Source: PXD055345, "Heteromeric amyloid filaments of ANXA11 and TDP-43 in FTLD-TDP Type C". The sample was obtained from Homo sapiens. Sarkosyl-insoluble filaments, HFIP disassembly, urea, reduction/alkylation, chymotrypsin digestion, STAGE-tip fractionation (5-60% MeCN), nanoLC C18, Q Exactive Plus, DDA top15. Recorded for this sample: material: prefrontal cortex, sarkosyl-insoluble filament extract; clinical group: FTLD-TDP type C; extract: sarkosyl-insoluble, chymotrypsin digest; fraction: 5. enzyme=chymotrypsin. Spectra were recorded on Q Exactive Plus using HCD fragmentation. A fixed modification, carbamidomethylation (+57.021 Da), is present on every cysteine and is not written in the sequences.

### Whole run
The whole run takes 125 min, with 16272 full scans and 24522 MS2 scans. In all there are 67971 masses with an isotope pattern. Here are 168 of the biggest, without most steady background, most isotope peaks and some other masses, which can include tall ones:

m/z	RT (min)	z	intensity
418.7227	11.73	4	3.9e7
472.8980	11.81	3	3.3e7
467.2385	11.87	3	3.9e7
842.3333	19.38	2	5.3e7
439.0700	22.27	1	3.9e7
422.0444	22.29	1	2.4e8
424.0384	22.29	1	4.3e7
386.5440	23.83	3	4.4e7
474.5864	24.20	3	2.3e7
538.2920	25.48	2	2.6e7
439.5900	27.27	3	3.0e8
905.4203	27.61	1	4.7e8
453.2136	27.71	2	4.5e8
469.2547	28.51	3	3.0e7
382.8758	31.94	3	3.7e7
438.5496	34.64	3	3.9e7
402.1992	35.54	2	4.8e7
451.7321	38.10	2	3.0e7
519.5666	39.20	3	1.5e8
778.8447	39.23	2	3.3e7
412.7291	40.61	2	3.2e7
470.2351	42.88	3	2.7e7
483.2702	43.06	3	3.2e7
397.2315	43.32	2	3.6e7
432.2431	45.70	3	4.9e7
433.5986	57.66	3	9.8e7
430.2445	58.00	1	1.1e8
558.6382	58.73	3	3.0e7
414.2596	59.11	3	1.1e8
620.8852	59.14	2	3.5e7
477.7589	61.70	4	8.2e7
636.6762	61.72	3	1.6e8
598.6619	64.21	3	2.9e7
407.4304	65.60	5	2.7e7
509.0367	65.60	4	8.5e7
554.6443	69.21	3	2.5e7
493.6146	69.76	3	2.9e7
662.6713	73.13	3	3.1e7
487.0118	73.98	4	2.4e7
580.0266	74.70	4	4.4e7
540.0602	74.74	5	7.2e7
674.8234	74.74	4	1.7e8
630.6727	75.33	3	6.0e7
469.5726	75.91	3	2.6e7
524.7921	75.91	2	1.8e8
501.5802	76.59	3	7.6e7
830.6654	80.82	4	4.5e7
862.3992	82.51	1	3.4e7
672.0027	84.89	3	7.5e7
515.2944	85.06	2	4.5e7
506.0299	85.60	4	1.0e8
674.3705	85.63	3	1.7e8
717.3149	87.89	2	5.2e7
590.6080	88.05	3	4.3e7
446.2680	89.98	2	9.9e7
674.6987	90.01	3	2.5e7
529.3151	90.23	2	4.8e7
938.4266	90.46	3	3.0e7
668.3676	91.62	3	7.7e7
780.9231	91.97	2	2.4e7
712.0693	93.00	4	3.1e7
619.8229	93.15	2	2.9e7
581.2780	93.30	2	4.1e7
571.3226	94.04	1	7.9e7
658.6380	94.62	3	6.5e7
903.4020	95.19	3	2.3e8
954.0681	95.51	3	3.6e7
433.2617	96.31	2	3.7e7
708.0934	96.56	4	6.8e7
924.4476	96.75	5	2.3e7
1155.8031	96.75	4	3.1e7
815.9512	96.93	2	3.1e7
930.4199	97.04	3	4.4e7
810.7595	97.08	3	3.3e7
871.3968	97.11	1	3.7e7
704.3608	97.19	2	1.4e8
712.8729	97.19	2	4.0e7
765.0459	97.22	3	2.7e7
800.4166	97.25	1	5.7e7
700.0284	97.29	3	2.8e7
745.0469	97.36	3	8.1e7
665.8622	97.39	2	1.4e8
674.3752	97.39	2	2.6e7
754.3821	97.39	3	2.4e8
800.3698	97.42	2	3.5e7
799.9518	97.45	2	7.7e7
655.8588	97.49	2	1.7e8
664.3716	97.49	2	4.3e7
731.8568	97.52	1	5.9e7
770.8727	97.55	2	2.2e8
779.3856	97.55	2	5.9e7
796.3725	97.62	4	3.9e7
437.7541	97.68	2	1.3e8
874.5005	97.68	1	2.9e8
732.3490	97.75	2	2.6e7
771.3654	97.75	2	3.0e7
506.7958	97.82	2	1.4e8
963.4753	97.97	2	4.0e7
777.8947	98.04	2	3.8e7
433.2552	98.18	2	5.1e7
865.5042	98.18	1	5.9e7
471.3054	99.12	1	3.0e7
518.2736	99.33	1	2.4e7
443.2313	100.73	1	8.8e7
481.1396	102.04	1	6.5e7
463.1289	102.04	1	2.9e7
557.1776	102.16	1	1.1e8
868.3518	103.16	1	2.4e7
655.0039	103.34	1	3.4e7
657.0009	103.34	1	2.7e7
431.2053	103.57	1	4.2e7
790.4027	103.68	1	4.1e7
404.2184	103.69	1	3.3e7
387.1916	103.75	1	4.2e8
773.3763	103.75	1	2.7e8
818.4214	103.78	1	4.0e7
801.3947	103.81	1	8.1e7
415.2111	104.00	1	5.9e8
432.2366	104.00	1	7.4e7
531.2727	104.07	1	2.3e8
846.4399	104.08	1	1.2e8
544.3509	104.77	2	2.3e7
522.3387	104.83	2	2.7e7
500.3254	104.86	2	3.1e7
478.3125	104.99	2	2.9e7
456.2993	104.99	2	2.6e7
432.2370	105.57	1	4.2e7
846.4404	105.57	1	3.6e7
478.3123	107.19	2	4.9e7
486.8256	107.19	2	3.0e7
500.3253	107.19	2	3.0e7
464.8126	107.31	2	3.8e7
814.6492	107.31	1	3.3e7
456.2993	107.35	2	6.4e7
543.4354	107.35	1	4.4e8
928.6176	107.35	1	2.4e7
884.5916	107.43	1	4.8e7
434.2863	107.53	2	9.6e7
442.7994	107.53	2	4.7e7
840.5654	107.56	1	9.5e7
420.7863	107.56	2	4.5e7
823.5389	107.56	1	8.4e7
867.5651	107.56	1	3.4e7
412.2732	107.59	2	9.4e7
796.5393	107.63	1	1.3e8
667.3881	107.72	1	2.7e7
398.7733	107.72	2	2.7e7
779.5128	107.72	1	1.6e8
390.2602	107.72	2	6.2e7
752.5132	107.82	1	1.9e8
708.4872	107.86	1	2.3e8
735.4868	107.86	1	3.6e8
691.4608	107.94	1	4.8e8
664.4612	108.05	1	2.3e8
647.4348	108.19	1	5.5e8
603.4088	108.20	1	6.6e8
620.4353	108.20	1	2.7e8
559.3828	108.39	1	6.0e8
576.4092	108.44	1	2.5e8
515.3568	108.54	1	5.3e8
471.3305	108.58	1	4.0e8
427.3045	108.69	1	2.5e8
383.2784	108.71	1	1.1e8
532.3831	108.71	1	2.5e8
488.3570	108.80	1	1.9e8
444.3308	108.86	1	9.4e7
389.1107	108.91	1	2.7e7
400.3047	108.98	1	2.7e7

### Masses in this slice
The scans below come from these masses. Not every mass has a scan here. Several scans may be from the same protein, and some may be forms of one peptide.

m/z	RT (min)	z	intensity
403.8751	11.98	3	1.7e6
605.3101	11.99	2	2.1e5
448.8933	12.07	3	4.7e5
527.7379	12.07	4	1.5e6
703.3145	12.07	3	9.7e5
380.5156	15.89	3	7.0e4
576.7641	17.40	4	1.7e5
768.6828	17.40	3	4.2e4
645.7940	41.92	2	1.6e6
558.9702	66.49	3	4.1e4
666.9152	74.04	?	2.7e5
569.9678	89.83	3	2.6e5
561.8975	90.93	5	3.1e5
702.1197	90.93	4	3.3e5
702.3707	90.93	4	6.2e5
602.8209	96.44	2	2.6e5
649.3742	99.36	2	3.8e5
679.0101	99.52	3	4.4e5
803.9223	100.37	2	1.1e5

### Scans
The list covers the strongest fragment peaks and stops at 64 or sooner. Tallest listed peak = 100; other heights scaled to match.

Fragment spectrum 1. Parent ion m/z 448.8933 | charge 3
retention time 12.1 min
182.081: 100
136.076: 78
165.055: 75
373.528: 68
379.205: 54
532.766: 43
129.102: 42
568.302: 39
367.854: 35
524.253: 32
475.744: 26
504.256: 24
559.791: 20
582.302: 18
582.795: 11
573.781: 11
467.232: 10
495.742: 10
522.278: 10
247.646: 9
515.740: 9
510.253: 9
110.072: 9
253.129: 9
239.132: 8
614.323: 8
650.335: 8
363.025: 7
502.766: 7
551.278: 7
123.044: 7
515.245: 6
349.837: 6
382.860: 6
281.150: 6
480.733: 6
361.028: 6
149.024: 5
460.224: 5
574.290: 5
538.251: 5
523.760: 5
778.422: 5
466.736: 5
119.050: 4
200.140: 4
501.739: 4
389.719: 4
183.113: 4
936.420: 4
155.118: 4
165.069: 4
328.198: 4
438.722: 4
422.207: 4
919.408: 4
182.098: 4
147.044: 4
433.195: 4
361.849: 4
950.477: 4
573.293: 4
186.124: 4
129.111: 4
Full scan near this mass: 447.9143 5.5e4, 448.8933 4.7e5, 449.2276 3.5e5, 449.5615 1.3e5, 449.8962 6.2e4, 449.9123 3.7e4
Best match: KAQGHGAKGDNVY (firm)
Protein: Very-long-chain (3R)-3-hydroxyacyl-CoA dehydratase 3 (HACD3, Q9P035)
Assignments:
182.081: 100 y1
136.076: 78 Imm-Y
165.055: 75 unknown
373.528: 68 unknown
379.205: 54 unknown
532.766: 43 b11^2
129.102: 42 unknown
568.302: 39 unknown
367.854: 35 unknown
524.253: 32 b11-17^2
475.744: 26 b10^2
504.256: 24 unknown
559.791: 20 unknown
582.302: 18 b12^2
582.795: 11 unknown
573.781: 11 b12-17^2
467.232: 10 b10-17^2
495.742: 10 unknown
522.278: 10 b5
247.646: 9 unknown
515.740: 9 unknown
510.253: 9 unknown
110.072: 9 Imm-H
253.129: 9 b5-17^2
239.132: 8 unknown
614.323: 8 unknown
650.335: 8 b7
363.025: 7 unknown
502.766: 7 unknown
551.278: 7 unknown
123.044: 7 unknown
515.245: 6 unknown
349.837: 6 unknown
382.860: 6 unknown
281.150: 6 y2
480.733: 6 y9^2
361.028: 6 unknown
149.024: 5 unknown
460.224: 5 unknown
574.290: 5 unknown
538.251: 5 unknown
523.760: 5 b11-18^2
778.422: 5 b8
466.736: 5 b10-18^2
119.050: 4 unknown
200.140: 4 b2
501.739: 4 unknown
389.719: 4 b8^2
183.113: 4 b2-17
936.420: 4 unknown
155.118: 4 unknown
165.069: 4 unknown
328.198: 4 b3
438.722: 4 unknown
422.207: 4 unknown
919.408: 4 unknown
182.098: 4 unknown
147.044: 4 unknown
433.195: 4 unknown
361.849: 4 unknown
950.477: 4 b10
573.293: 4 b12-18^2
186.124: 4 internal KG
129.111: 4 unknown

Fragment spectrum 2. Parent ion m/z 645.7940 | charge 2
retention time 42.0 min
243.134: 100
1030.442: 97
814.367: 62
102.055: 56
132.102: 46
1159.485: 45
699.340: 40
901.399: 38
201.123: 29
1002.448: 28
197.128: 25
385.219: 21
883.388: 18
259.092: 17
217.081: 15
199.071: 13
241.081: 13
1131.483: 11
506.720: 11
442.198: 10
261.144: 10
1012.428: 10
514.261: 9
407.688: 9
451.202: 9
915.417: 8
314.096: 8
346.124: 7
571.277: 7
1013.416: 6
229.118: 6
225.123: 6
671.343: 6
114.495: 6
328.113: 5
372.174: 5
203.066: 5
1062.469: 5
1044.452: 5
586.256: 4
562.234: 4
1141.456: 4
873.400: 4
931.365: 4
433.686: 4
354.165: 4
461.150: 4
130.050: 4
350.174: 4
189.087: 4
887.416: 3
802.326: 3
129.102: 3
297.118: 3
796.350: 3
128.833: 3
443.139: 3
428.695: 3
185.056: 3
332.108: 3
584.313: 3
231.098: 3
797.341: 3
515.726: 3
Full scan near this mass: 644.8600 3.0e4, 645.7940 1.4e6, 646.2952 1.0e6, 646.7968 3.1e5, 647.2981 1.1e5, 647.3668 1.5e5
Best match: DLREGQDSEEL (firm)
Protein: Hormone-sensitive lipase (LIPE, Q05469)
Assignments:
243.134: 100 y2-18
1030.442: 97 b9
814.367: 62 b7
102.055: 56 Imm-E
132.102: 46 y1
1159.485: 45 b10
699.340: 40 b6
901.399: 38 b8
201.123: 29 a2
1002.448: 28 a9
197.128: 25 unknown
385.219: 21 b3
883.388: 18 b8-18
259.092: 17 internal EE
217.081: 15 internal SE
199.071: 13 internal SE-18
241.081: 13 internal EE-18
1131.483: 11 a10
506.720: 11 b9-18^2
442.198: 10 b8-18^2
261.144: 10 y2
1012.428: 10 b9-18
514.261: 9 b4
407.688: 9 b7^2
451.202: 9 b8^2
915.417: 8 unknown
314.096: 8 internal DSE-18
346.124: 7 internal SEE
571.277: 7 b5
1013.416: 6 b9-17
229.118: 6 b2
225.123: 6 unknown
671.343: 6 a6
114.495: 6 unknown
328.113: 5 internal SEE-18
372.174: 5 y3-18
203.066: 5 internal DS
1062.469: 5 y9
1044.452: 5 y9-18
586.256: 4 unknown
562.234: 4 unknown
1141.456: 4 unknown
873.400: 4 a8
931.365: 4 unknown
433.686: 4 unknown
354.165: 4 unknown
461.150: 4 internal DSEE
130.050: 4 unknown
350.174: 4 b6^2
189.087: 4 internal SE-28
887.416: 3 unknown
802.326: 3 unknown
129.102: 3 unknown
297.118: 3 unknown
796.350: 3 b7-18
128.833: 3 unknown
443.139: 3 unknown
428.695: 3 unknown
185.056: 3 internal DS-18
332.108: 3 internal DSE
584.313: 3 unknown
231.098: 3 internal EE-28
797.341: 3 b7-17
515.726: 3 b9^2

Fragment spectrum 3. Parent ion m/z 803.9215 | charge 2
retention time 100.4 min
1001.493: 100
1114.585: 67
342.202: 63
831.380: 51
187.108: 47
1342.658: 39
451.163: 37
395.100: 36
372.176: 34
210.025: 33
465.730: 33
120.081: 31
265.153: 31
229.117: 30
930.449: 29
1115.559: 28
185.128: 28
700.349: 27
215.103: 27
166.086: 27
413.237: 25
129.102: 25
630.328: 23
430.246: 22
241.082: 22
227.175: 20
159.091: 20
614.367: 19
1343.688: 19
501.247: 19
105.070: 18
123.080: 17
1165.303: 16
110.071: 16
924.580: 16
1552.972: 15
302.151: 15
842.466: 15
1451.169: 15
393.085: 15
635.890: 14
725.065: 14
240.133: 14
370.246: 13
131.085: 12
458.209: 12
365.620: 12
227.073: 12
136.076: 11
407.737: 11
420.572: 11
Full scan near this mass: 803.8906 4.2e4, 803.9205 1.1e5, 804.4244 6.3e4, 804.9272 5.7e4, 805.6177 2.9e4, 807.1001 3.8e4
Best match: (ac)-SELEKAMVALIDVF (firm)
Protein: Protein S100-B (S100B, P04271)
Assignments:
1001.493: 100 b9
1114.585: 67 b10
342.202: 63 internal LID
831.380: 51 b7
187.108: 47 unknown
1342.658: 39 unknown
451.163: 37 unknown
395.100: 36 unknown
372.176: 34 b3
210.025: 33 unknown
465.730: 33 b8^2
120.081: 31 Imm-F
265.153: 31 y2
229.117: 30 unknown
930.449: 29 b8
1115.559: 28 unknown
185.128: 28 unknown
700.349: 27 b6
215.103: 27 unknown
166.086: 27 y1
413.237: 25 internal ALID
129.102: 25 unknown
630.328: 23 unknown
430.246: 22 internal KAMV
241.082: 22 b2-18
227.175: 20 unknown
159.091: 20 unknown
614.367: 19 unknown
1343.688: 19 unknown
501.247: 19 b9^2
105.070: 18 unknown
123.080: 17 unknown
1165.303: 16 unknown
110.071: 16 unknown
924.580: 16 unknown
1552.972: 15 unknown
302.151: 15 internal AMV
842.466: 15 unknown
1451.169: 15 unknown
393.085: 15 unknown
635.890: 14 unknown
725.065: 14 unknown
240.133: 14 unknown
370.246: 13 unknown
131.085: 12 unknown
458.209: 12 unknown
365.620: 12 unknown
227.073: 12 unknown
136.076: 11 unknown
407.737: 11 unknown
420.572: 11 unknown

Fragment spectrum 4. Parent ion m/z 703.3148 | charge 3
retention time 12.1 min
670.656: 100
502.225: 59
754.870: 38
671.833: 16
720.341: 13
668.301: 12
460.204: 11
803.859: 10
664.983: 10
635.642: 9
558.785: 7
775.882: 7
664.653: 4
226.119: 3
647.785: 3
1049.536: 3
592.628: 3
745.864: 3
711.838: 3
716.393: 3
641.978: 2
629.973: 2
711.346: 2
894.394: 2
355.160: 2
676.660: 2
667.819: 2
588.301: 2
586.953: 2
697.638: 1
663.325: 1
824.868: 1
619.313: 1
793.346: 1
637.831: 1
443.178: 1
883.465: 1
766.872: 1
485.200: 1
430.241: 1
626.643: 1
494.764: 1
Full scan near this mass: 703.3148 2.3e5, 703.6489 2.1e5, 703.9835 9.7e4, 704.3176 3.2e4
Best match: RETDPS(ph)PEERDKKPQES (good)
Protein: Band 4.1-like protein 1 (EPB41L1, Q9H4G0)
Assignments:
670.656: 100 precursor-98^3
502.225: 59 b4
754.870: 38 y13-98^2
671.833: 16 y11^2
720.341: 13 unknown
668.301: 12 b6-98
460.204: 11 y4
803.859: 10 y13^2
664.983: 10 unknown
635.642: 9 unknown
558.785: 7 y9^2
775.882: 7 b13-98^2
664.653: 4 unknown
226.119: 3 internal PQ
647.785: 3 b11-98^2
1049.536: 3 unknown
592.628: 3 unknown
745.864: 3 unknown
711.838: 3 b12-98^2
716.393: 3 y6
641.978: 2 unknown
629.973: 2 unknown
711.346: 2 unknown
894.394: 2 b8-98
355.160: 2 internal PQE
676.660: 2 unknown
667.819: 2 unknown
588.301: 2 y5
586.953: 2 unknown
697.638: 1 precursor-17^3
663.325: 1 y11-17^2
824.868: 1 b13^2
619.313: 1 unknown
793.346: 1 unknown
637.831: 1 unknown
443.178: 1 y4-17
883.465: 1 unknown
766.872: 1 unknown
485.200: 1 b4-17
430.241: 1 unknown
626.643: 1 unknown
494.764: 1 unknown

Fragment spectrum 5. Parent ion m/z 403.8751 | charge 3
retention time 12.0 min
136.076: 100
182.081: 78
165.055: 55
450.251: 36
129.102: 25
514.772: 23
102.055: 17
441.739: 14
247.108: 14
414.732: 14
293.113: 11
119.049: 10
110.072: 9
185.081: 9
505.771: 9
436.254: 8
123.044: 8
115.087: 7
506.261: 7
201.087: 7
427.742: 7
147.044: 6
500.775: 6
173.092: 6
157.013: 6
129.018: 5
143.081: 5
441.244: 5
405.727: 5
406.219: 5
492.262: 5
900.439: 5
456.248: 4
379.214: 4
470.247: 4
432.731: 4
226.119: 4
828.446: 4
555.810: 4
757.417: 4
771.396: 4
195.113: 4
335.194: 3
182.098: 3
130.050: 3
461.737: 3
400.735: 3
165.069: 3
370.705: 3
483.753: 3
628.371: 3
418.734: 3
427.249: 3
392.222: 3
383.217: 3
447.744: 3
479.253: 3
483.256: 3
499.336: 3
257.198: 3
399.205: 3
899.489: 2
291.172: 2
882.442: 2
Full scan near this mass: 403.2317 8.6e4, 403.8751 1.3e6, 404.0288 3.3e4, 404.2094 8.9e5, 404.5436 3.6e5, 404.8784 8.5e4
Best match: KKNKEEAAEY (firm)
Protein: Small ribosomal subunit protein eS6 (RPS6, P62753)
Assignments:
136.076: 100 Imm-Y
182.081: 78 y1
165.055: 55 unknown
450.251: 36 b8^2
129.102: 25 b2^2
514.772: 23 b9^2
102.055: 17 Imm-E
441.739: 14 b8-17^2
247.108: 14 unknown
414.732: 14 b7^2
293.113: 11 y2-18
119.049: 10 unknown
110.072: 9 unknown
185.081: 9 unknown
505.771: 9 b9-18^2
436.254: 8 unknown
123.044: 8 unknown
115.087: 7 internal AA-28
506.261: 7 b9-17^2
201.087: 7 internal EA
427.742: 7 unknown
147.044: 6 unknown
500.775: 6 unknown
173.092: 6 internal EA-28
157.013: 6 unknown
129.018: 5 unknown
143.081: 5 internal AA
441.244: 5 b8-18^2
405.727: 5 b7-18^2
406.219: 5 b7-17^2
492.262: 5 unknown
900.439: 5 unknown
456.248: 4 unknown
379.214: 4 b6^2
470.247: 4 unknown
432.731: 4 unknown
226.119: 4 unknown
828.446: 4 b7
555.810: 4 unknown
757.417: 4 b6
771.396: 4 unknown
195.113: 4 unknown
335.194: 3 unknown
182.098: 3 unknown
130.050: 3 unknown
461.737: 3 unknown
400.735: 3 unknown
165.069: 3 unknown
370.705: 3 b6-17^2
483.753: 3 unknown
628.371: 3 b5
418.734: 3 unknown
427.249: 3 unknown
392.222: 3 unknown
383.217: 3 unknown
447.744: 3 unknown
479.253: 3 unknown
483.256: 3 unknown
499.336: 3 b4
257.198: 3 b2
399.205: 3 unknown
899.489: 2 b8
291.172: 2 unknown
882.442: 2 unknown

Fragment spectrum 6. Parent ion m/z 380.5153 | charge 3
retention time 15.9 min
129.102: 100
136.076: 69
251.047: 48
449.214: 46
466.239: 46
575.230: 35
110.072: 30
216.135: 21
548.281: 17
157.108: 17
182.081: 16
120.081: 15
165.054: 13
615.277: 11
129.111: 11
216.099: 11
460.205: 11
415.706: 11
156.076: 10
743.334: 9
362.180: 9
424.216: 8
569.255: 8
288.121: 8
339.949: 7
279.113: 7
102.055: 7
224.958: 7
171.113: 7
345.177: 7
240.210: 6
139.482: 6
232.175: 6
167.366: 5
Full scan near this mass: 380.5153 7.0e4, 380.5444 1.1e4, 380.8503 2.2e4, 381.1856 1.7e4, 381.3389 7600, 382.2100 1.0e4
Best match: SKEDDVRQY (firm)
Protein: Small ribosomal subunit protein eS6 (RPS6, P62753)
Assignments:
129.102: 100 unknown
136.076: 69 Imm-Y
251.047: 48 unknown
449.214: 46 y3-17
466.239: 46 y3
575.230: 35 b5
110.072: 30 unknown
216.135: 21 b2
548.281: 17 y4-17
157.108: 17 unknown
182.081: 16 y1
120.081: 15 unknown
165.054: 13 unknown
615.277: 11 unknown
129.111: 11 unknown
216.099: 11 unknown
460.205: 11 b4
415.706: 11 b7^2
156.076: 10 unknown
743.334: 9 unknown
362.180: 9 unknown
424.216: 8 unknown
569.255: 8 unknown
288.121: 8 b5^2
339.949: 7 unknown
279.113: 7 b5-18^2
102.055: 7 Imm-E
224.958: 7 unknown
171.113: 7 unknown
345.177: 7 b3
240.210: 6 unknown
139.482: 6 unknown
232.175: 6 unknown
167.366: 5 unknown

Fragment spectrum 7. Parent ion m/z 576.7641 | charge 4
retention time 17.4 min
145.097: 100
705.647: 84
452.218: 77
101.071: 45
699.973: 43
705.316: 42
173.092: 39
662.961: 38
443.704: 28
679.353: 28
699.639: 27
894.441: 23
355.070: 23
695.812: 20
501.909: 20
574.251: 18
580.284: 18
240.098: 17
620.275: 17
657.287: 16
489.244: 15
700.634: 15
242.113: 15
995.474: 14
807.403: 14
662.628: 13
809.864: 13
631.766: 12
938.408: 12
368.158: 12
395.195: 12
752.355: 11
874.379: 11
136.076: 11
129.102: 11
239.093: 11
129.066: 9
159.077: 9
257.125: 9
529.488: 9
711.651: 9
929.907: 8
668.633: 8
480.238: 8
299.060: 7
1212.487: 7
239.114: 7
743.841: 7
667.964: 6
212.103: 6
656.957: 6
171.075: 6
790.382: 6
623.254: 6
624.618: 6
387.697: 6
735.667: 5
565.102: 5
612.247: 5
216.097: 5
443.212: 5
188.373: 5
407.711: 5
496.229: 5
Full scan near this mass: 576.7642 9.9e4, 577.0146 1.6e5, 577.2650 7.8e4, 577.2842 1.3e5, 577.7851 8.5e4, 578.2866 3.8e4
Best match: TAQQQEDIKDEDEREAREN (firm)
Protein: FAS-associated factor 1 (FAF1, Q9UNN5)
Assignments:
145.097: 100 a2
705.647: 84 unknown
452.218: 77 y7^2
101.071: 45 Imm-Q
699.973: 43 unknown
705.316: 42 unknown
173.092: 39 b2
662.961: 38 unknown
443.704: 28 y7-17^2
679.353: 28 unknown
699.639: 27 unknown
894.441: 23 unknown
355.070: 23 unknown
695.812: 20 y11^2
501.909: 20 y12^3
574.251: 18 y9^2
580.284: 18 unknown
240.098: 17 unknown
620.275: 17 unknown
657.287: 16 unknown
489.244: 15 y4
700.634: 15 unknown
242.113: 15 unknown
995.474: 14 unknown
807.403: 14 unknown
662.628: 13 unknown
809.864: 13 y13^2
631.766: 12 y10^2
938.408: 12 unknown
368.158: 12 unknown
395.195: 12 unknown
752.355: 11 y12^2
874.379: 11 unknown
136.076: 11 unknown
129.102: 11 unknown
239.093: 11 unknown
129.066: 9 unknown
159.077: 9 unknown
257.125: 9 unknown
529.488: 9 unknown
711.651: 9 unknown
929.907: 8 y15-17^2
668.633: 8 y16^3
480.238: 8 unknown
299.060: 7 unknown
1212.487: 7 unknown
239.114: 7 unknown
743.841: 7 y12-17^2
667.964: 6 unknown
212.103: 6 unknown
656.957: 6 unknown
171.075: 6 unknown
790.382: 6 unknown
623.254: 6 y10-17^2
624.618: 6 unknown
387.697: 6 y6^2
735.667: 5 unknown
565.102: 5 unknown
612.247: 5 unknown
216.097: 5 unknown
443.212: 5 y7-18^2
188.373: 5 unknown
407.711: 5 unknown
496.229: 5 unknown

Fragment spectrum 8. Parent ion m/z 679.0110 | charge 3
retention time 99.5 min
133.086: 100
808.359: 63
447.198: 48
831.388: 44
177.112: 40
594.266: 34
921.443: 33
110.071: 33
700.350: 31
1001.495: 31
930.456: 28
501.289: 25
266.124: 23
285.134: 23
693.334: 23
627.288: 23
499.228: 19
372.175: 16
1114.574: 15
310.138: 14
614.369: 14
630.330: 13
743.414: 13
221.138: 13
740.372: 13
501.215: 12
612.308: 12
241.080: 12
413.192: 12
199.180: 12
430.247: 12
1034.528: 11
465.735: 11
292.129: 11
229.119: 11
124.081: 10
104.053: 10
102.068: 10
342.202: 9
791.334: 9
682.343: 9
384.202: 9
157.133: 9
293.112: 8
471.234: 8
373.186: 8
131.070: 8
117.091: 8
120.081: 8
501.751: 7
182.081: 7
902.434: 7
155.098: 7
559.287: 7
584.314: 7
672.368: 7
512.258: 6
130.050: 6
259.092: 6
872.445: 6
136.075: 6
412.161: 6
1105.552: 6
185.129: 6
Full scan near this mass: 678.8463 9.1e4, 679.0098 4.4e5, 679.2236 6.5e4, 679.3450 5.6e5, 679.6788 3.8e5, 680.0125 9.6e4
Relative to scan 3, this peptide measures about 428.18 Da heavier. Shared peaks include scan 3's b3, b6, b7, b8, b8^2, b9 and b10. Moved by the same mass: scan 3's y1 to 594.266 (y4 here), y2 to 693.334 (y5 here).
Best match: (ac)-SELEKAMVALIDVFHQY (firm)
Protein: Protein S100-B (S100B, P04271)
Assignments:
133.086: 100 unknown
808.359: 63 y6
447.198: 48 y3
831.388: 44 b7
177.112: 40 unknown
594.266: 34 y4
921.443: 33 y7
110.071: 33 Imm-H
700.350: 31 b6
1001.495: 31 b9
930.456: 28 b8
501.289: 25 unknown
266.124: 23 internal HQ
285.134: 23 internal FH
693.334: 23 y5
627.288: 23 unknown
499.228: 19 internal DVFH
372.175: 16 b3
1114.574: 15 b10
310.138: 14 y2
614.369: 14 unknown
630.330: 13 unknown
743.414: 13 unknown
221.138: 13 unknown
740.372: 13 unknown
501.215: 12 b4
612.308: 12 unknown
241.080: 12 b2-18
413.192: 12 internal FHQ
199.180: 12 unknown
430.247: 12 internal KAMV
1034.528: 11 y8
465.735: 11 b8^2
292.129: 11 y2-18
229.119: 11 internal ID
124.081: 10 unknown
104.053: 10 Imm-M
102.068: 10 unknown
342.202: 9 internal LID
791.334: 9 y6-17
682.343: 9 b6-18
384.202: 9 internal VFH
157.133: 9 internal AL-28
293.112: 8 y2-17
471.234: 8 unknown
373.186: 8 internal AMVA
131.070: 8 unknown
117.091: 8 unknown
120.081: 8 Imm-F
501.751: 7 unknown
182.081: 7 y1
902.434: 7 unknown
155.098: 7 unknown
559.287: 7 unknown
584.314: 7 unknown
672.368: 7 unknown
512.258: 6 internal VFHQ
130.050: 6 b1
259.092: 6 b2
872.445: 6 unknown
136.075: 6 Imm-Y
412.161: 6 unknown
1105.552: 6 unknown
185.129: 6 internal AL

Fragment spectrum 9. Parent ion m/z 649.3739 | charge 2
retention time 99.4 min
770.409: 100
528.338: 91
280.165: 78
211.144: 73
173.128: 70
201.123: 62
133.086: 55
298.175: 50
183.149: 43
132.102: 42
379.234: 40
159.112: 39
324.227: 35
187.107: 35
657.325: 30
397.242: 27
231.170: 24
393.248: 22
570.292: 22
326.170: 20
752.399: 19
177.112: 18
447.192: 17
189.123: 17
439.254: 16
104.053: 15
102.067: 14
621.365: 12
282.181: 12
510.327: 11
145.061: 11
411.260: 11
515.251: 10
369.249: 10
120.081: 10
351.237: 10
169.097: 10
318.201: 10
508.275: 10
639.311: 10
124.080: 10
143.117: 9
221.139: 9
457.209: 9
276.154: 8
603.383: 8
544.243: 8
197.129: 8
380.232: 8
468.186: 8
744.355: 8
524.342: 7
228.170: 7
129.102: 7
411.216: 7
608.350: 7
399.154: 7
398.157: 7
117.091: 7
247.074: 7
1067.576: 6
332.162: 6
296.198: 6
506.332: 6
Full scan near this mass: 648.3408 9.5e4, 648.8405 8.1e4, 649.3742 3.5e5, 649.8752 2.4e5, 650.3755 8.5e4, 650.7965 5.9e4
Best match: SLMDPLLPLSVL (firm)
Protein: Hormone-sensitive lipase (LIPE, Q05469)
Assignments:
770.409: 100 b7
528.338: 91 y5
280.165: 78 internal PLS-18
211.144: 73 unknown
173.128: 70 a2
201.123: 62 b2
133.086: 55 unknown
298.175: 50 internal PLS
183.149: 43 unknown
132.102: 42 y1
379.234: 40 unknown
159.112: 39 unknown
324.227: 35 internal PLL
187.107: 35 unknown
657.325: 30 b6
397.242: 27 internal PLSV
231.170: 24 y2
393.248: 22 unknown
570.292: 22 unknown
326.170: 20 internal DPL
752.399: 19 b7-18
177.112: 18 unknown
447.192: 17 b4
189.123: 17 unknown
439.254: 16 internal DPLL
104.053: 15 Imm-M
102.067: 14 unknown
621.365: 12 unknown
282.181: 12 unknown
510.327: 11 y5-18
145.061: 11 unknown
411.260: 11 internal LPLS
515.251: 10 unknown
369.249: 10 unknown
120.081: 10 unknown
351.237: 10 unknown
169.097: 10 unknown
318.201: 10 y3
508.275: 10 unknown
639.311: 10 b6-18
124.080: 10 unknown
143.117: 9 unknown
221.139: 9 unknown
457.209: 9 internal LMDP
276.154: 8 unknown
603.383: 8 unknown
544.243: 8 b5
197.129: 8 unknown
380.232: 8 unknown
468.186: 8 unknown
744.355: 8 unknown
524.342: 7 unknown
228.170: 7 unknown
129.102: 7 unknown
411.216: 7 unknown
608.350: 7 unknown
399.154: 7 unknown
398.157: 7 unknown
117.091: 7 unknown
247.074: 7 unknown
1067.576: 6 b10
332.162: 6 b3
296.198: 6 unknown
506.332: 6 unknown

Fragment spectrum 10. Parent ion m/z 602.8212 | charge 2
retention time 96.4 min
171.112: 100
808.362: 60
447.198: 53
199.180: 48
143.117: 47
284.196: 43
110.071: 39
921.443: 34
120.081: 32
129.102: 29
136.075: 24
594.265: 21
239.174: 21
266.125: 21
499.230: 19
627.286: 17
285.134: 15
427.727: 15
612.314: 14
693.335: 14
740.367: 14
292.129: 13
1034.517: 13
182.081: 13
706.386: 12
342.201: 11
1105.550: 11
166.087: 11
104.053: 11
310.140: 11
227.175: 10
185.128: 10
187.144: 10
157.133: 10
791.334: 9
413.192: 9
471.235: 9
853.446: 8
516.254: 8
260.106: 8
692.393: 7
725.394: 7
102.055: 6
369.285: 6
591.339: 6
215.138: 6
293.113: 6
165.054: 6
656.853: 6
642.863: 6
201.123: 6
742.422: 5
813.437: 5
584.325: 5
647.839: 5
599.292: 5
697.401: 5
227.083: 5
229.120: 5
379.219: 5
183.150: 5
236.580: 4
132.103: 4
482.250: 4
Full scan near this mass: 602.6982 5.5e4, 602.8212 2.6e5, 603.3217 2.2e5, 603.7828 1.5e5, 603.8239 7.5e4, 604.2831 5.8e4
Compared with scan 8, this peptide measures about 830.38 Da lighter. Shared peaks include scan 8's y1, y2, y3, y4, y5, y6, y7 and y8. Shifted by that mass: scan 8's b9 to 171.112 (b2 here), b10 to 284.196 (b3 here).
Best match: VALIDVFHQY (firm)
Protein: Protein S100-B (S100B, P04271)
Assignments:
171.112: 100 b2
808.362: 60 y6
447.198: 53 y3
199.180: 48 internal LI-28
143.117: 47 a2
284.196: 43 b3
110.071: 39 Imm-H
921.443: 34 y7
120.081: 32 Imm-F
129.102: 29 unknown
136.075: 24 Imm-Y
594.265: 21 y4
239.174: 21 unknown
266.125: 21 internal HQ
499.230: 19 internal DVFH
627.286: 17 unknown
285.134: 15 internal FH
427.727: 15 unknown
612.314: 14 unknown
693.335: 14 y5
740.367: 14 unknown
292.129: 13 y2-18
1034.517: 13 y8
182.081: 13 y1
706.386: 12 unknown
342.201: 11 internal LID
1105.550: 11 unknown
166.087: 11 unknown
104.053: 11 unknown
310.140: 11 y2
227.175: 10 internal LI
185.128: 10 internal AL
187.144: 10 unknown
157.133: 10 internal AL-28
791.334: 9 y6-17
413.192: 9 internal FHQ
471.235: 9 unknown
853.446: 8 unknown
516.254: 8 unknown
260.106: 8 unknown
692.393: 7 unknown
725.394: 7 unknown
102.055: 6 unknown
369.285: 6 unknown
591.339: 6 unknown
215.138: 6 unknown
293.113: 6 y2-17
165.054: 6 unknown
656.853: 6 unknown
642.863: 6 unknown
201.123: 6 internal ID-28
742.422: 5 unknown
813.437: 5 unknown
584.325: 5 unknown
647.839: 5 unknown
599.292: 5 unknown
697.401: 5 unknown
227.083: 5 unknown
229.120: 5 internal ID
379.219: 5 unknown
183.150: 5 unknown
236.580: 4 unknown
132.103: 4 unknown
482.250: 4 unknown

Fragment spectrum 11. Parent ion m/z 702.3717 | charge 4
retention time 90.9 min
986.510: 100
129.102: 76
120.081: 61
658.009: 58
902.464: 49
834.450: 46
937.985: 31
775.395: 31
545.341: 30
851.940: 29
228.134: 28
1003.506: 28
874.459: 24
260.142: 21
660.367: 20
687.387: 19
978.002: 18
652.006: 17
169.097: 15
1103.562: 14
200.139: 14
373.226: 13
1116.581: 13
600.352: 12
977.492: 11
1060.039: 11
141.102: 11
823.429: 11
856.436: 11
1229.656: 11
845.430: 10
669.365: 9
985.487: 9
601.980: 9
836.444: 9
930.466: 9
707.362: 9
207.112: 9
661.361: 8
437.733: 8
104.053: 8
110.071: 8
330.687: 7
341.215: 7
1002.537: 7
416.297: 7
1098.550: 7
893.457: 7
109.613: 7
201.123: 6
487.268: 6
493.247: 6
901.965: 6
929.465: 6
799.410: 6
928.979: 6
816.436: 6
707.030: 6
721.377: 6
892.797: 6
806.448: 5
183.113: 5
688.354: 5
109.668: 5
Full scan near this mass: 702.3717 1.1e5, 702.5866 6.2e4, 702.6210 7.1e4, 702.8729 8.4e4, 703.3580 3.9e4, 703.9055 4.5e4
Best match: MKLNISFPATGCQKLIEVDDERKL via the M+1 peak (firm)
Protein: Small ribosomal subunit protein eS6 (RPS6, P62753)
Assignments:
986.510: 100 y17^2
129.102: 76 unknown
120.081: 61 Imm-F
658.009: 58 y17^3
902.464: 49 y15^2
834.450: 46 b7
937.985: 31 y16^2
775.395: 31 y6
545.341: 30 y4
851.940: 29 y14^2
228.134: 28 internal LN
1003.506: 28 y8
874.459: 24 y7
260.142: 21 b2
660.367: 20 y5
687.387: 19 b6
978.002: 18 y17-17^2
652.006: 17 unknown
169.097: 15 internal PA
1103.562: 14 y19^2
200.139: 14 y3-17^2
373.226: 13 b3
1116.581: 13 y9
600.352: 12 b5
977.492: 11 unknown
1060.039: 11 y18^2
141.102: 11 internal PA-28
823.429: 11 y13^2
856.436: 11 unknown
1229.656: 11 unknown
845.430: 10 unknown
669.365: 9 unknown
985.487: 9 y8-18
601.980: 9 y15^3
836.444: 9 b15-18^2
930.466: 9 unknown
707.362: 9 y18^3+i
207.112: 9 unknown
661.361: 8 unknown
437.733: 8 y7^2
104.053: 8 Imm-M
110.071: 8 unknown
330.687: 7 y5^2
341.215: 7 internal LNI
1002.537: 7 b9
416.297: 7 y3
1098.550: 7 unknown
893.457: 7 unknown
109.613: 7 unknown
201.123: 6 internal IS
487.268: 6 b4
493.247: 6 y8-18^2
901.965: 6 unknown
929.465: 6 y16-17^2
799.410: 6 unknown
928.979: 6 y16-18^2
816.436: 6 b7-18
707.030: 6 y18^3
721.377: 6 unknown
892.797: 6 unknown
806.448: 5 unknown
183.113: 5 internal IS-18
688.354: 5 unknown
109.668: 5 unknown

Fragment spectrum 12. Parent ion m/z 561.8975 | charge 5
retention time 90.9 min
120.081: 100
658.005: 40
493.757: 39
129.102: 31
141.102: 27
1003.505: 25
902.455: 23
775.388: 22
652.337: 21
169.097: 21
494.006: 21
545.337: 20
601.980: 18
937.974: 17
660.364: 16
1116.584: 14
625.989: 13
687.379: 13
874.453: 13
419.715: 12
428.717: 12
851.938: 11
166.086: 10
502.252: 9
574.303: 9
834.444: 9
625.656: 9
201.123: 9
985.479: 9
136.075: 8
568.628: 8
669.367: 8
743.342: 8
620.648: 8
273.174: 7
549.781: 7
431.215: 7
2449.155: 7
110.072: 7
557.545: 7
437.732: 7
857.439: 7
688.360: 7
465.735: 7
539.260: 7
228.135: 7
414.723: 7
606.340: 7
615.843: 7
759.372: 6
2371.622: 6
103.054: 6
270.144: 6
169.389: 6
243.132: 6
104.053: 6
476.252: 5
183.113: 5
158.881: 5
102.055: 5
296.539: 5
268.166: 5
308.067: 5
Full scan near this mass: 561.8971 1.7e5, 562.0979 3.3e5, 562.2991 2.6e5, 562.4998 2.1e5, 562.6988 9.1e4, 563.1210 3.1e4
Best match: MKLNISFPATGCQKLIEVDDERKL (good)
Protein: Small ribosomal subunit protein eS6 (RPS6, P62753)
Assignments:
120.081: 100 Imm-F
658.005: 40 y17^3
493.757: 39 unknown
129.102: 31 unknown
141.102: 27 internal PA-28
1003.505: 25 y8
902.455: 23 y15^2
775.388: 22 y6
652.337: 21 unknown
169.097: 21 internal PA
494.006: 21 unknown
545.337: 20 y4
601.980: 18 y15^3
937.974: 17 y16^2
660.364: 16 y5
1116.584: 14 y9
625.989: 13 y16^3+i
687.379: 13 b6
874.453: 13 y7
419.715: 12 unknown
428.717: 12 unknown
851.938: 11 y14^2
166.086: 10 unknown
502.252: 9 y8^2
574.303: 9 unknown
834.444: 9 b7
625.656: 9 y16^3
201.123: 9 internal IS
985.479: 9 y8-18
136.075: 8 unknown
568.628: 8 unknown
669.367: 8 b6-18
743.342: 8 unknown
620.648: 8 unknown
273.174: 7 y4^2
549.781: 7 y9-18^2
431.215: 7 unknown
2449.155: 7 unknown
110.072: 7 unknown
557.545: 7 unknown
437.732: 7 y7^2
857.439: 7 y7-17
688.360: 7 unknown
465.735: 7 unknown
539.260: 7 unknown
228.135: 7 unknown
414.723: 7 unknown
606.340: 7 y10-18^2
615.843: 7 unknown
759.372: 6 unknown
2371.622: 6 unknown
103.054: 6 unknown
270.144: 6 internal PAT
169.389: 6 unknown
243.132: 6 internal IE
104.053: 6 Imm-M
476.252: 5 unknown
183.113: 5 internal IS-18
158.881: 5 unknown
102.055: 5 Imm-E
296.539: 5 unknown
268.166: 5 unknown
308.067: 5 unknown

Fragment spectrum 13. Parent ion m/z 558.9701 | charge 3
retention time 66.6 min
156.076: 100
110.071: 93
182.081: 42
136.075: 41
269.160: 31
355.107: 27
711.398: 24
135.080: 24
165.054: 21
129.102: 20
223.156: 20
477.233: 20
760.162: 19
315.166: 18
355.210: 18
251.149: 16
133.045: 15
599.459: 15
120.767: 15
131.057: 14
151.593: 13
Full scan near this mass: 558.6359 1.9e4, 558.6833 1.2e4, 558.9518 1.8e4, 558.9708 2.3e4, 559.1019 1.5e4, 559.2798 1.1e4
Best match: not identified

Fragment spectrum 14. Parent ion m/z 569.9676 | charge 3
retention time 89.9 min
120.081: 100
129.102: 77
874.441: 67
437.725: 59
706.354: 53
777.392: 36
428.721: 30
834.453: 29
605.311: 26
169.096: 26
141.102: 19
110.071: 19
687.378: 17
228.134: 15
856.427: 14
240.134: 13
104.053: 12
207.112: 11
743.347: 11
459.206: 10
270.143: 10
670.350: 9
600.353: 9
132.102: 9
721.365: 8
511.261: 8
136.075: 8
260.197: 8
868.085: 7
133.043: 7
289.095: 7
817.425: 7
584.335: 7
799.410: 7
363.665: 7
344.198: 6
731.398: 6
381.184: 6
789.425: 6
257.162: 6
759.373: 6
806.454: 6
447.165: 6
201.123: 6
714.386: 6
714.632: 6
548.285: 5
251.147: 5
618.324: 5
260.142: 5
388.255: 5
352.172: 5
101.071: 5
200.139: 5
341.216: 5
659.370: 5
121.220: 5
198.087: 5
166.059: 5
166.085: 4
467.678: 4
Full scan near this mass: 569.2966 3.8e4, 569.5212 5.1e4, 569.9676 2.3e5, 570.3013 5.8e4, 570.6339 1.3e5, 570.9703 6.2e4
Best match: MKLNISFPATGCQKL (firm)
Protein: Small ribosomal subunit protein eS6 (RPS6, P62753)
Assignments:
120.081: 100 Imm-F
129.102: 77 unknown
874.441: 67 y8
437.725: 59 y8^2
706.354: 53 y6
777.392: 36 y7
428.721: 30 y8-18^2
834.453: 29 b7
605.311: 26 y5
169.096: 26 internal PA
141.102: 19 internal PA-28
110.071: 19 unknown
687.378: 17 unknown
228.134: 15 internal LN
856.427: 14 y8-18
240.134: 13 unknown
104.053: 12 Imm-M
207.112: 11 unknown
743.347: 11 unknown
459.206: 10 unknown
270.143: 10 internal PAT
670.350: 9 unknown
600.353: 9 b5
132.102: 9 y1
721.365: 8 unknown
511.261: 8 y9^2
136.075: 8 unknown
260.197: 8 y2
868.085: 7 unknown
133.043: 7 Imm-C(cam)
289.095: 7 internal CQ
817.425: 7 b7-17
584.335: 7 unknown
799.410: 7 unknown
363.665: 7 unknown
344.198: 6 b6^2
731.398: 6 unknown
381.184: 6 unknown
789.425: 6 unknown
257.162: 6 internal QK
759.373: 6 unknown
806.454: 6 a7
447.165: 6 internal TGCQ
201.123: 6 internal IS
714.386: 6 unknown
714.632: 6 unknown
548.285: 5 y4
251.147: 5 unknown
618.324: 5 unknown
260.142: 5 b2
388.255: 5 y3
352.172: 5 unknown
101.071: 5 Imm-Q
200.139: 5 internal LN-28
341.216: 5 internal LNI
659.370: 5 unknown
121.220: 5 unknown
198.087: 5 unknown
166.059: 5 unknown
166.085: 4 unknown
467.678: 4 unknown

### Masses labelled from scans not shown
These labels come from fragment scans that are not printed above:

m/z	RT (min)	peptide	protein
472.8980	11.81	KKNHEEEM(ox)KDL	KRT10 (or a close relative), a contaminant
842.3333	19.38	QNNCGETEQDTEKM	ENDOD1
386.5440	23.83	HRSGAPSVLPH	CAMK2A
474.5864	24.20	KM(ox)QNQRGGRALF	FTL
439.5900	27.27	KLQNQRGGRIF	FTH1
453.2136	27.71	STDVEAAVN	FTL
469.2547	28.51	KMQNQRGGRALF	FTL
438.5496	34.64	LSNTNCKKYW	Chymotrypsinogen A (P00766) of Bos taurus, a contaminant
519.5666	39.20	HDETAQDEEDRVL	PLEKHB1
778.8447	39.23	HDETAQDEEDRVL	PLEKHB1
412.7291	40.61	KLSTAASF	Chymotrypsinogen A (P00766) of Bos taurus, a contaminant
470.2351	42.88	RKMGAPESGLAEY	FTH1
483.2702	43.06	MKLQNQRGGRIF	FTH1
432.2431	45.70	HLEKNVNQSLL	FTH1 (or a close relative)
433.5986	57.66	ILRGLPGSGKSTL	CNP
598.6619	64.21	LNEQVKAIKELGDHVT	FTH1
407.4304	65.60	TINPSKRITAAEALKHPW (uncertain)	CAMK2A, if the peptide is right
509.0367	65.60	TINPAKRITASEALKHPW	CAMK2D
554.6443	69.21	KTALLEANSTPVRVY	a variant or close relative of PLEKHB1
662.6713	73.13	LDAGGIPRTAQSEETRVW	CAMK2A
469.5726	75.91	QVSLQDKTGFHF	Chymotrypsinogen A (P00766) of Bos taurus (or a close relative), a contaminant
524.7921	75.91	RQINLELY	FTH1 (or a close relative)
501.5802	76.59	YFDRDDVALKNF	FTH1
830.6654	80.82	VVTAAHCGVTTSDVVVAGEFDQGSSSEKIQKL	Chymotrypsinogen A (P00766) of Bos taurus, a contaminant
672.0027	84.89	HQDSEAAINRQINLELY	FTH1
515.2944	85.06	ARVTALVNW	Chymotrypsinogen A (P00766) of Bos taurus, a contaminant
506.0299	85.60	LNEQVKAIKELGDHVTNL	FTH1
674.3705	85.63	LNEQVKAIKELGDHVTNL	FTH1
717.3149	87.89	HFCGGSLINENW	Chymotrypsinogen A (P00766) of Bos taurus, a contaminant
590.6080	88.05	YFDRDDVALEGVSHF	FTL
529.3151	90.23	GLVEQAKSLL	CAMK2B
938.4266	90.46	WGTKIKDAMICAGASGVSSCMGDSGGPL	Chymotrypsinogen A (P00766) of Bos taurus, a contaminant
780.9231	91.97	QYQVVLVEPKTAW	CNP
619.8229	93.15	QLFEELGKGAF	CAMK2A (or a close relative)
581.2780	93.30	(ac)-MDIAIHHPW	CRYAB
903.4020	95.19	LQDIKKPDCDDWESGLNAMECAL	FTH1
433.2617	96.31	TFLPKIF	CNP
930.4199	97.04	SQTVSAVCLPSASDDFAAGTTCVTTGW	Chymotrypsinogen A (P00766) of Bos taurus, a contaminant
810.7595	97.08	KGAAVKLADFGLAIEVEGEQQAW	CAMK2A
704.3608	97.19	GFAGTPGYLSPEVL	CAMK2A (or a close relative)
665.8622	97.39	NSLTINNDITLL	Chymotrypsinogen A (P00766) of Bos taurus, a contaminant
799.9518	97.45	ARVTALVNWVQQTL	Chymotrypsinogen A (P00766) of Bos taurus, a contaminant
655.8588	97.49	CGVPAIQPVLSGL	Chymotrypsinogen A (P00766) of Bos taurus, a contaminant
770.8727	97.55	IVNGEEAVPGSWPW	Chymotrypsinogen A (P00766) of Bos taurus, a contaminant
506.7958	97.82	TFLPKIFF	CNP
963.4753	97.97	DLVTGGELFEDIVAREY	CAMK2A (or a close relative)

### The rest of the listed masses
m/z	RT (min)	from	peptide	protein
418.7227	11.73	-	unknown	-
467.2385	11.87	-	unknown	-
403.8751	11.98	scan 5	KKNKEEAAEY	RPS6
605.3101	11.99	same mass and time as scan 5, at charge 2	KKNKEEAAEY	RPS6
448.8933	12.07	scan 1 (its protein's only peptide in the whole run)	KAQGHGAKGDNVY	HACD3 (rests on one peptide)
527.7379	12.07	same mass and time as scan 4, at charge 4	RETDPS(ph)PEERDKKPQES	EPB41L1
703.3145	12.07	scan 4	RETDPS(ph)PEERDKKPQES	EPB41L1
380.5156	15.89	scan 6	SKEDDVRQY	RPS6
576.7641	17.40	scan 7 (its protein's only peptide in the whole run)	TAQQQEDIKDEDEREAREN	FAF1 (rests on one peptide)
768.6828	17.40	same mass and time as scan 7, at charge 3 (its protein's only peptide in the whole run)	TAQQQEDIKDEDEREAREN	FAF1 (rests on one peptide)
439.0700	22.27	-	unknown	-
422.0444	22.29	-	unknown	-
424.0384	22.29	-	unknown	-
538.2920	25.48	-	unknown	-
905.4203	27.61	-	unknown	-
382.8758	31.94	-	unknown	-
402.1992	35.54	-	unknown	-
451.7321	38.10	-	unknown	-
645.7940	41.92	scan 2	DLREGQDSEEL	LIPE
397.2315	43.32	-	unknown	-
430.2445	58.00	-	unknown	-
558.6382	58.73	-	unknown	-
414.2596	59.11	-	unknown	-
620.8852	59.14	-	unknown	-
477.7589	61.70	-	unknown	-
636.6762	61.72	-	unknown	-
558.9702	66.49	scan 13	unknown	-
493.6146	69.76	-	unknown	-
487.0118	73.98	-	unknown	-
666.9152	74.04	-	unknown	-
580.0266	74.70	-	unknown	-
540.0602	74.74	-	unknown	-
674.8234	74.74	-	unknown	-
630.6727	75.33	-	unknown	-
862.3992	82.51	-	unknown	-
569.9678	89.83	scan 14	MKLNISFPATGCQKL	RPS6
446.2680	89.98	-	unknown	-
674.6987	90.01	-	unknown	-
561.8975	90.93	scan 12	MKLNISFPATGCQKLIEVDDERKL	RPS6
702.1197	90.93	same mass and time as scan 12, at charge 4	MKLNISFPATGCQKLIEVDDERKL	RPS6
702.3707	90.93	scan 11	MKLNISFPATGCQKLIEVDDERKL via the M+1 peak	RPS6
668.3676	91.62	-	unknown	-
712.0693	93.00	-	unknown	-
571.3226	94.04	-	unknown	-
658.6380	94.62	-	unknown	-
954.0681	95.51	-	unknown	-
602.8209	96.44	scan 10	VALIDVFHQY	S100B
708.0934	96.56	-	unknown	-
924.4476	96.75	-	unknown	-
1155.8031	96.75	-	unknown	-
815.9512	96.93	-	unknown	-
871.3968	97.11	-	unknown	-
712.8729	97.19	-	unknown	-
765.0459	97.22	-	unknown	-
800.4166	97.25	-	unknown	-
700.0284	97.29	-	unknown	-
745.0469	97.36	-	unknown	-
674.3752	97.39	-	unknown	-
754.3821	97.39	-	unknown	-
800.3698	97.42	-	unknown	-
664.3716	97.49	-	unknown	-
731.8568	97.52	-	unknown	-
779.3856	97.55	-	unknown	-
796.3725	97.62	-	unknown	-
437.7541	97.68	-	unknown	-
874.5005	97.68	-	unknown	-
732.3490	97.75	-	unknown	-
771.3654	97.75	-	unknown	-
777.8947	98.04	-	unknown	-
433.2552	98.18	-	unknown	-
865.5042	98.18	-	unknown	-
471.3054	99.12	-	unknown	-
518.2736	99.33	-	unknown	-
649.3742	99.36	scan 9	SLMDPLLPLSVL	LIPE
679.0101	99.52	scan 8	(ac)-SELEKAMVALIDVFHQY	S100B
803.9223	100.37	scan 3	(ac)-SELEKAMVALIDVF	S100B
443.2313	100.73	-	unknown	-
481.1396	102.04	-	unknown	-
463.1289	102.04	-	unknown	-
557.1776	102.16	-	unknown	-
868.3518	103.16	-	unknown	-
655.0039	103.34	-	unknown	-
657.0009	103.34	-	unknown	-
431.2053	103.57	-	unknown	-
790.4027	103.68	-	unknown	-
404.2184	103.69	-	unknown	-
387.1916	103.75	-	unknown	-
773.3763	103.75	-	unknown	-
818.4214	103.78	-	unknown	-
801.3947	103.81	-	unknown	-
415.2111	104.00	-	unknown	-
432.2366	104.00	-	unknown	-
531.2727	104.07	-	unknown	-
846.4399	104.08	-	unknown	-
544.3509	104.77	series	probably a PEG-type polymer or detergent, in a series with steps of C2H4O	-
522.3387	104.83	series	probably a PEG-type polymer or detergent, in a series with steps of C2H4O	-
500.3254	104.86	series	probably a PEG-type polymer or detergent, in a series with steps of C2H4O	-
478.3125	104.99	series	probably a PEG-type polymer or detergent, in a series with steps of C2H4O	-
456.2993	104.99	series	probably a PEG-type polymer or detergent, in a series with steps of C2H4O	-
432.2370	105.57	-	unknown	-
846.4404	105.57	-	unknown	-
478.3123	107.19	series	probably a PEG-type polymer or detergent, in a series with steps of C2H4O	-
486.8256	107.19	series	probably a PEG-type polymer or detergent, in a series with steps of C2H4O	-
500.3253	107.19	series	probably a PEG-type polymer or detergent, in a series with steps of C2H4O	-
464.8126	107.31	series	probably a PEG-type polymer or detergent, in a series with steps of C2H4O	-
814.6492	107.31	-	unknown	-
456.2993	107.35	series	probably a PEG-type polymer or detergent, in a series with steps of C2H4O	-
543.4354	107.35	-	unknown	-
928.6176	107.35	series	probably a PEG-type polymer or detergent, in a series with steps of C2H4O	-
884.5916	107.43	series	probably a PEG-type polymer or detergent, in a series with steps of C2H4O	-
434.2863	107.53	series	probably a PEG-type polymer or detergent, in a series with steps of C2H4O	-
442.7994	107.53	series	probably a PEG-type polymer or detergent, in a series with steps of C2H4O	-
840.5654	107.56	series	probably a PEG-type polymer or detergent, in a series with steps of C2H4O	-
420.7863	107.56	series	probably a PEG-type polymer or detergent, in a series with steps of C2H4O	-
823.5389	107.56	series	probably a PEG-type polymer or detergent, in a series with steps of C2H4O	-
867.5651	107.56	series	probably a PEG-type polymer or detergent, in a series with steps of C2H4O	-
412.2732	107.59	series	probably a PEG-type polymer or detergent, in a series with steps of C2H4O	-
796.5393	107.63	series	probably a PEG-type polymer or detergent, in a series with steps of C2H4O	-
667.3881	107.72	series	probably a PEG-type polymer or detergent, in a series with steps of C2H4O	-
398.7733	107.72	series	probably a PEG-type polymer or detergent, in a series with steps of C2H4O	-
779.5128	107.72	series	probably a PEG-type polymer or detergent, in a series with steps of C2H4O	-
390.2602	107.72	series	probably a PEG-type polymer or detergent, in a series with steps of C2H4O	-
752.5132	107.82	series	probably a PEG-type polymer or detergent, in a series with steps of C2H4O	-
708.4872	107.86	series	probably a PEG-type polymer or detergent, in a series with steps of C2H4O	-
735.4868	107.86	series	probably a PEG-type polymer or detergent, in a series with steps of C2H4O	-
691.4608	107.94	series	probably a PEG-type polymer or detergent, in a series with steps of C2H4O	-
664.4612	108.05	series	probably a PEG-type polymer or detergent, in a series with steps of C2H4O	-
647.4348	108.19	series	probably a PEG-type polymer or detergent, in a series with steps of C2H4O	-
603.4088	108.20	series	probably a PEG-type polymer or detergent, in a series with steps of C2H4O	-
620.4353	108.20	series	probably a PEG-type polymer or detergent, in a series with steps of C2H4O	-
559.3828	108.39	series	probably a PEG-type polymer or detergent, in a series with steps of C2H4O	-
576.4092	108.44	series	probably a PEG-type polymer or detergent, in a series with steps of C2H4O	-
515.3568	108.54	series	probably a PEG-type polymer or detergent, in a series with steps of C2H4O	-
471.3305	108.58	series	probably a PEG-type polymer or detergent, in a series with steps of C2H4O	-
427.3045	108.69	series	probably a PEG-type polymer or detergent, in a series with steps of C2H4O	-
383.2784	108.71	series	probably a PEG-type polymer or detergent, in a series with steps of C2H4O	-
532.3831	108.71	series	probably a PEG-type polymer or detergent, in a series with steps of C2H4O	-
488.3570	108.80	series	probably a PEG-type polymer or detergent, in a series with steps of C2H4O	-
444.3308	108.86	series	probably a PEG-type polymer or detergent, in a series with steps of C2H4O	-
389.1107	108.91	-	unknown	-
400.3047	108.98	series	probably a PEG-type polymer or detergent, in a series with steps of C2H4O	-

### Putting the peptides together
- Scans 2 and 9: 2 peptides of Hormone-sensitive lipase (LIPE, Q05469). These scans cover residues 609-619 and 769-780 of its 1076 residues.
- Scans 3, 8 and 10: 3 peptides of Protein S100-B (S100B, P04271). These scans cover residues 2-18 of its 92 residues.
- Scans 5, 6, 11, 12 and 14: 4 peptides of Small ribosomal subunit protein eS6 (RPS6, P62753). These scans cover residues 1-24, 148-156 and 200-209 of its 249 residues.